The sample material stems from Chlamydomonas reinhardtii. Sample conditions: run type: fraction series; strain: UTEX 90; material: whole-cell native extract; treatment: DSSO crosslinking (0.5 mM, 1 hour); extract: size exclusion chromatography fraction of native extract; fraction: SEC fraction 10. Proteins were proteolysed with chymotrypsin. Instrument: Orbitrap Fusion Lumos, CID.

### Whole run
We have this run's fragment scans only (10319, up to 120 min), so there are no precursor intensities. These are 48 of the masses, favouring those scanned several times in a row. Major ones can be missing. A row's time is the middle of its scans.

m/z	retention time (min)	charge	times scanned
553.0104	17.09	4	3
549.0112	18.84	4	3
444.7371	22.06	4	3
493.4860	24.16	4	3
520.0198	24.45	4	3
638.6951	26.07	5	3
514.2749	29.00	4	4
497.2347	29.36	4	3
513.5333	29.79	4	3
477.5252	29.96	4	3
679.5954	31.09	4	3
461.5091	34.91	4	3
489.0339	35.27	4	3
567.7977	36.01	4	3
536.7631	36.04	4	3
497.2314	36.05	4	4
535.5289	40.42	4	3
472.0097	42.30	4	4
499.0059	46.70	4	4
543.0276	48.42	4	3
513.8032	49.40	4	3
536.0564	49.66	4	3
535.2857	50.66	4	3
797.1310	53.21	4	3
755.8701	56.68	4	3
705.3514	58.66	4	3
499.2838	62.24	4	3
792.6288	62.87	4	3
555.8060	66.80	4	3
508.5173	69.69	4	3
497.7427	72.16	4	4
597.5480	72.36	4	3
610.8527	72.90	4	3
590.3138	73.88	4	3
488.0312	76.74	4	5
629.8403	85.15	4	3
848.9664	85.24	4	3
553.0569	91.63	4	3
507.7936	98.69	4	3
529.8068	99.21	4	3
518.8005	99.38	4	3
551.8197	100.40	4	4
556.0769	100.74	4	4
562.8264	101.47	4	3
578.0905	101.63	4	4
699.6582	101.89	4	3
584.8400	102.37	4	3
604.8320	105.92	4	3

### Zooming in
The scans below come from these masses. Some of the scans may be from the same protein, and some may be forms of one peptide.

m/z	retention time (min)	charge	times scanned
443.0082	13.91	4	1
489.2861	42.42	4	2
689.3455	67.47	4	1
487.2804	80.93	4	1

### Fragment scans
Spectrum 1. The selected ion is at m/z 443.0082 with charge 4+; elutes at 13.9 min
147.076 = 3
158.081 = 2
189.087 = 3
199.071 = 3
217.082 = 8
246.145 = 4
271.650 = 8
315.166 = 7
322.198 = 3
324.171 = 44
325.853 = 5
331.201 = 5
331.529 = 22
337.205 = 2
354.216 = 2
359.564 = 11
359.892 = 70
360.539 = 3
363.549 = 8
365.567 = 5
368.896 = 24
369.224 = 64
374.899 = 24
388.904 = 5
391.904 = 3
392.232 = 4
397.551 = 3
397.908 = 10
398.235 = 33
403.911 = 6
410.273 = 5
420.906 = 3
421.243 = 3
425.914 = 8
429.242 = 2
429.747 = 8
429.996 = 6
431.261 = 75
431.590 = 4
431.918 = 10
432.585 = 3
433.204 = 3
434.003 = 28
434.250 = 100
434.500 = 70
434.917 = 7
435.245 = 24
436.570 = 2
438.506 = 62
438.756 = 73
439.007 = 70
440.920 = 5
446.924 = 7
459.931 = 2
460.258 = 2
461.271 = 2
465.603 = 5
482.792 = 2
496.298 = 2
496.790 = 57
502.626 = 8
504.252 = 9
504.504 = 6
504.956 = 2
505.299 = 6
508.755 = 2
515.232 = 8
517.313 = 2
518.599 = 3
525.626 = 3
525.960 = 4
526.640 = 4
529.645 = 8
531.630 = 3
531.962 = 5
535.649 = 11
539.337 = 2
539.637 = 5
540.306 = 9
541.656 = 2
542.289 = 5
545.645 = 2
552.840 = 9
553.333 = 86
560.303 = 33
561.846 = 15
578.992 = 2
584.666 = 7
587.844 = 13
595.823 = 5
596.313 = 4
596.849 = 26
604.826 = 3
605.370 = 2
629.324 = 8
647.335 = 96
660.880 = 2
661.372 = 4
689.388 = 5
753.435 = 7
Matched peaks: 147.08 -> y_1, 189.09 -> int(SE-CO), 199.07 -> int(SE-H2O), 217.08 -> int(SE), 246.15 -> y_2, 271.65 -> y_5-H2O 2+, 315.17 -> y_6-H2O 2+, 324.17 -> y_6 2+, 337.21 -> b_8 3+, 374.90 -> b_9 3+, 403.91 -> b_10 3+, 431.26 -> y_4, 438.51 -> precursor-H2O 4+, 438.76 -> precursor-NH3 4+, 439.01 -> precursor-NH3 4+ isotope, 446.92 -> b_11 3+, 461.27 -> b_7-NH3 2+, 496.30 -> b_8-H2O 2+, 496.79 -> b_8-NH3 2+, 504.96 -> y_13 3+, 505.30 -> b_8 2+, 541.66 -> b_14 3+, 542.29 -> y_5-H2O, 552.84 -> b_9-H2O 2+, 553.33 -> b_9-NH3 2+, 560.30 -> y_5, 561.85 -> b_9 2+, 596.85 -> b_10-NH3 2+, 629.32 -> y_6-H2O, 647.34 -> y_6, 660.88 -> b_11-H2O 2+, 661.37 -> b_11-NH3 2+, 689.39 -> b_12-H2O 2+, 753.44 -> b_13-H2O 2+
Leading candidate: QKIRRQQAISEGKVQ
Estimated confidence: 99%
Protein: Mg-protoporphyrin IX chelatase (CHLRE_05g242000v5, A8I531)

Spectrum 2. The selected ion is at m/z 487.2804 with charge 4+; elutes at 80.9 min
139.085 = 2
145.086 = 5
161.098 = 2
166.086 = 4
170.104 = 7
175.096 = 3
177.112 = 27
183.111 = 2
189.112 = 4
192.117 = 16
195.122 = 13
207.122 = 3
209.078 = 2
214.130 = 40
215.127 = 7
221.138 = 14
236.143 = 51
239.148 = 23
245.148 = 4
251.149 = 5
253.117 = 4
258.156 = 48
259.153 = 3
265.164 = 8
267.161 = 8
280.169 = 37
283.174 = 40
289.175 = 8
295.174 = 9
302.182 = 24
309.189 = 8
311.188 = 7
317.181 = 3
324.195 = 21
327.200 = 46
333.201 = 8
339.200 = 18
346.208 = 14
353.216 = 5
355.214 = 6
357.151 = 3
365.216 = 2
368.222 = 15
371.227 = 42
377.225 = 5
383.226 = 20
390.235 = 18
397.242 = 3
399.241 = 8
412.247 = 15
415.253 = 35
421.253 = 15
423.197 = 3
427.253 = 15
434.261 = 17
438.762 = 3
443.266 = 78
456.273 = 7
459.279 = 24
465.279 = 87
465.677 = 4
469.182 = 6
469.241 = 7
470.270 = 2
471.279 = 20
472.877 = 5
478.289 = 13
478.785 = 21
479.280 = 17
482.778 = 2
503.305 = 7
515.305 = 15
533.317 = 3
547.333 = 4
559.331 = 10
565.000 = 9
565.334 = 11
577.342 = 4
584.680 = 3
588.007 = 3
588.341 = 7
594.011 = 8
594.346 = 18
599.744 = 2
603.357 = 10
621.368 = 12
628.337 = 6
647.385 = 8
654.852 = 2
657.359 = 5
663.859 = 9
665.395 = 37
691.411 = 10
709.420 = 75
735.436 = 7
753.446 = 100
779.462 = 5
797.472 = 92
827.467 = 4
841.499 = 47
Matched peaks: none made
Leading candidate: unassigned

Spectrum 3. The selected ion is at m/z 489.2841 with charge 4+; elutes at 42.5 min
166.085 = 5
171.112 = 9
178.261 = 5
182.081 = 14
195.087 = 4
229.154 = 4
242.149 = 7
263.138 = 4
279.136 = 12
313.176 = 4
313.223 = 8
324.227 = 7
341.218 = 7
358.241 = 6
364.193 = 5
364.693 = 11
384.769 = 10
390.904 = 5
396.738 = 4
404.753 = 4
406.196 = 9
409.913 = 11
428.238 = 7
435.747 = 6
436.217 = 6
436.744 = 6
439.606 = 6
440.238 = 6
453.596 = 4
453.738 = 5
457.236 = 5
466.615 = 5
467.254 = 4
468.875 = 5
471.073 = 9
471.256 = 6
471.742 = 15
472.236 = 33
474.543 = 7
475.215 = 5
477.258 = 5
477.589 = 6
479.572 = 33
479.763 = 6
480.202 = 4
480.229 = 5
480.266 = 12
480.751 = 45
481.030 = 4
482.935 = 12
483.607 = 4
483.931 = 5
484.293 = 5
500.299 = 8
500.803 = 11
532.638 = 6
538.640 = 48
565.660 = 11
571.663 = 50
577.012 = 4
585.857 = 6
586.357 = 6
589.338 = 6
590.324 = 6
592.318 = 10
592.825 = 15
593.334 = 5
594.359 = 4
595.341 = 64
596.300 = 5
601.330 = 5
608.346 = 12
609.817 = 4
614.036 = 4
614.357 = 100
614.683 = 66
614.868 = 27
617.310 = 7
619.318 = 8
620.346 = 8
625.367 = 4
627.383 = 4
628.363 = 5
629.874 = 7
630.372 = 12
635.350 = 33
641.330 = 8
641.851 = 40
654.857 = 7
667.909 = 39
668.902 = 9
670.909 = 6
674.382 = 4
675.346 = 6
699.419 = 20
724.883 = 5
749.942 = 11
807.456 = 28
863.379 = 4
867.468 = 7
Matched peaks: 171.11 -> b_2, 242.15 -> b_3, 313.22 -> a_4, 341.22 -> b_4, 390.90 -> y_12 3+, 409.91 -> y_13 3+, 466.62 -> y_15 3+, 500.30 -> y_16 3+, 500.80 -> y_10 2+, 538.64 -> y_17 3+, 571.66 -> y_18 3+, 585.86 -> y_12 2+, 586.36 -> y_12 2+ isotope, 595.34 -> y_19 3+, 596.30 -> b_7-H2O, 670.91 -> y_14 2+, 699.42 -> y_15 2+, 749.94 -> y_16 2+, 807.46 -> y_17 2+
Leading candidate: LGAVDTGLGGIAIAGRRGTAK
Estimated confidence: 90%
Protein: Mg-protoporphyrin IX chelatase (CHLRE_05g242000v5, A8I531)

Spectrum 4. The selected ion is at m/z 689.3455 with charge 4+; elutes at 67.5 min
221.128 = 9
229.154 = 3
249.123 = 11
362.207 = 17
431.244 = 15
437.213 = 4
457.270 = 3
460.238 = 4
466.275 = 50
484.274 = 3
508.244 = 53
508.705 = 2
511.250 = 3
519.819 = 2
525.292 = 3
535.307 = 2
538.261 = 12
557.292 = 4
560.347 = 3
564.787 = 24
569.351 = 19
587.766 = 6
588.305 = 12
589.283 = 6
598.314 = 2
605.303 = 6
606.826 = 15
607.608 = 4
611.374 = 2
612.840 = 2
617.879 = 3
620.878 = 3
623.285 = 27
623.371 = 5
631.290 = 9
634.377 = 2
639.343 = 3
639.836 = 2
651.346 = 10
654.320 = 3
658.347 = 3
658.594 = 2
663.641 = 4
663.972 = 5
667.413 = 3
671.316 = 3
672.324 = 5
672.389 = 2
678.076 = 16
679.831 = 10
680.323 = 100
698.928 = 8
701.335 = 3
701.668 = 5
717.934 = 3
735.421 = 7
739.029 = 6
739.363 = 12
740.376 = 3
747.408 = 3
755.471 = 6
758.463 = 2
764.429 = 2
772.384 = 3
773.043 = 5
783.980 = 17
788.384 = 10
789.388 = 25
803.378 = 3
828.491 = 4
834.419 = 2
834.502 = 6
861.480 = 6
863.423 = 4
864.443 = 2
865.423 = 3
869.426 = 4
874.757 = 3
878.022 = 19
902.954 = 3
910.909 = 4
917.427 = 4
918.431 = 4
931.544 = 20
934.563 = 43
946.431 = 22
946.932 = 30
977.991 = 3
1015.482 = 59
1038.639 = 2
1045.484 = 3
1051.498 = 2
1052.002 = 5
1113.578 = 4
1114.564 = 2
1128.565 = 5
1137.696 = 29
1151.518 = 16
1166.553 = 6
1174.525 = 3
Matched peaks: 431.24 -> y_7 2+, 437.21 -> y_3, 538.26 -> y_4, 607.61 -> b_15 3+, 631.29 -> b_16 3+, 651.35 -> y_5, 663.64 -> b_17 3+, 663.97 -> b_17 3+ isotope, 701.34 -> b_18 3+, 701.67 -> b_18 3+ isotope, 739.03 -> b_19 3+, 739.36 -> b_19 3+ isotope, 747.41 -> y_6-NH3, 764.43 -> y_6, 861.48 -> y_7, 865.42 -> y_21 3+, 910.91 -> b_15 2+, 946.43 -> b_16 2+, 946.93 -> b_16 2+ isotope, 1051.50 -> b_18 2+, 1052.00 -> b_18 2+ isotope
Leading candidate: GTPRPNEYFTEDRQEAPLITDRF with an M+2 precursor
Estimated confidence: 80%
Protein: Cytochrome b559 subunit alpha (psbE, P48268), if the peptide is right

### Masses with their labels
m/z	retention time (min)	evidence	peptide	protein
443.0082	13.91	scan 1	QKIRRQQAISEGKVQ	Mg-protoporphyrin IX chelatase (A8I531)
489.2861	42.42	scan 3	LGAVDTGLGGIAIAGRRGTAK	Mg-protoporphyrin IX chelatase (A8I531)
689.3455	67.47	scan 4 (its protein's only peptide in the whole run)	GTPRPNEYFTEDRQEAPLITDRF with an M+2 precursor (uncertain)	psbE, if the peptide is right (rests on one peptide)
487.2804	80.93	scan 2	unknown	-

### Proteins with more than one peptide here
- Scans 1 and 3: 2 peptides of Mg-protoporphyrin IX chelatase (CHLRE_05g242000v5, A8I531). These scans cover residues 103-123 and 527-541 of its 767 residues.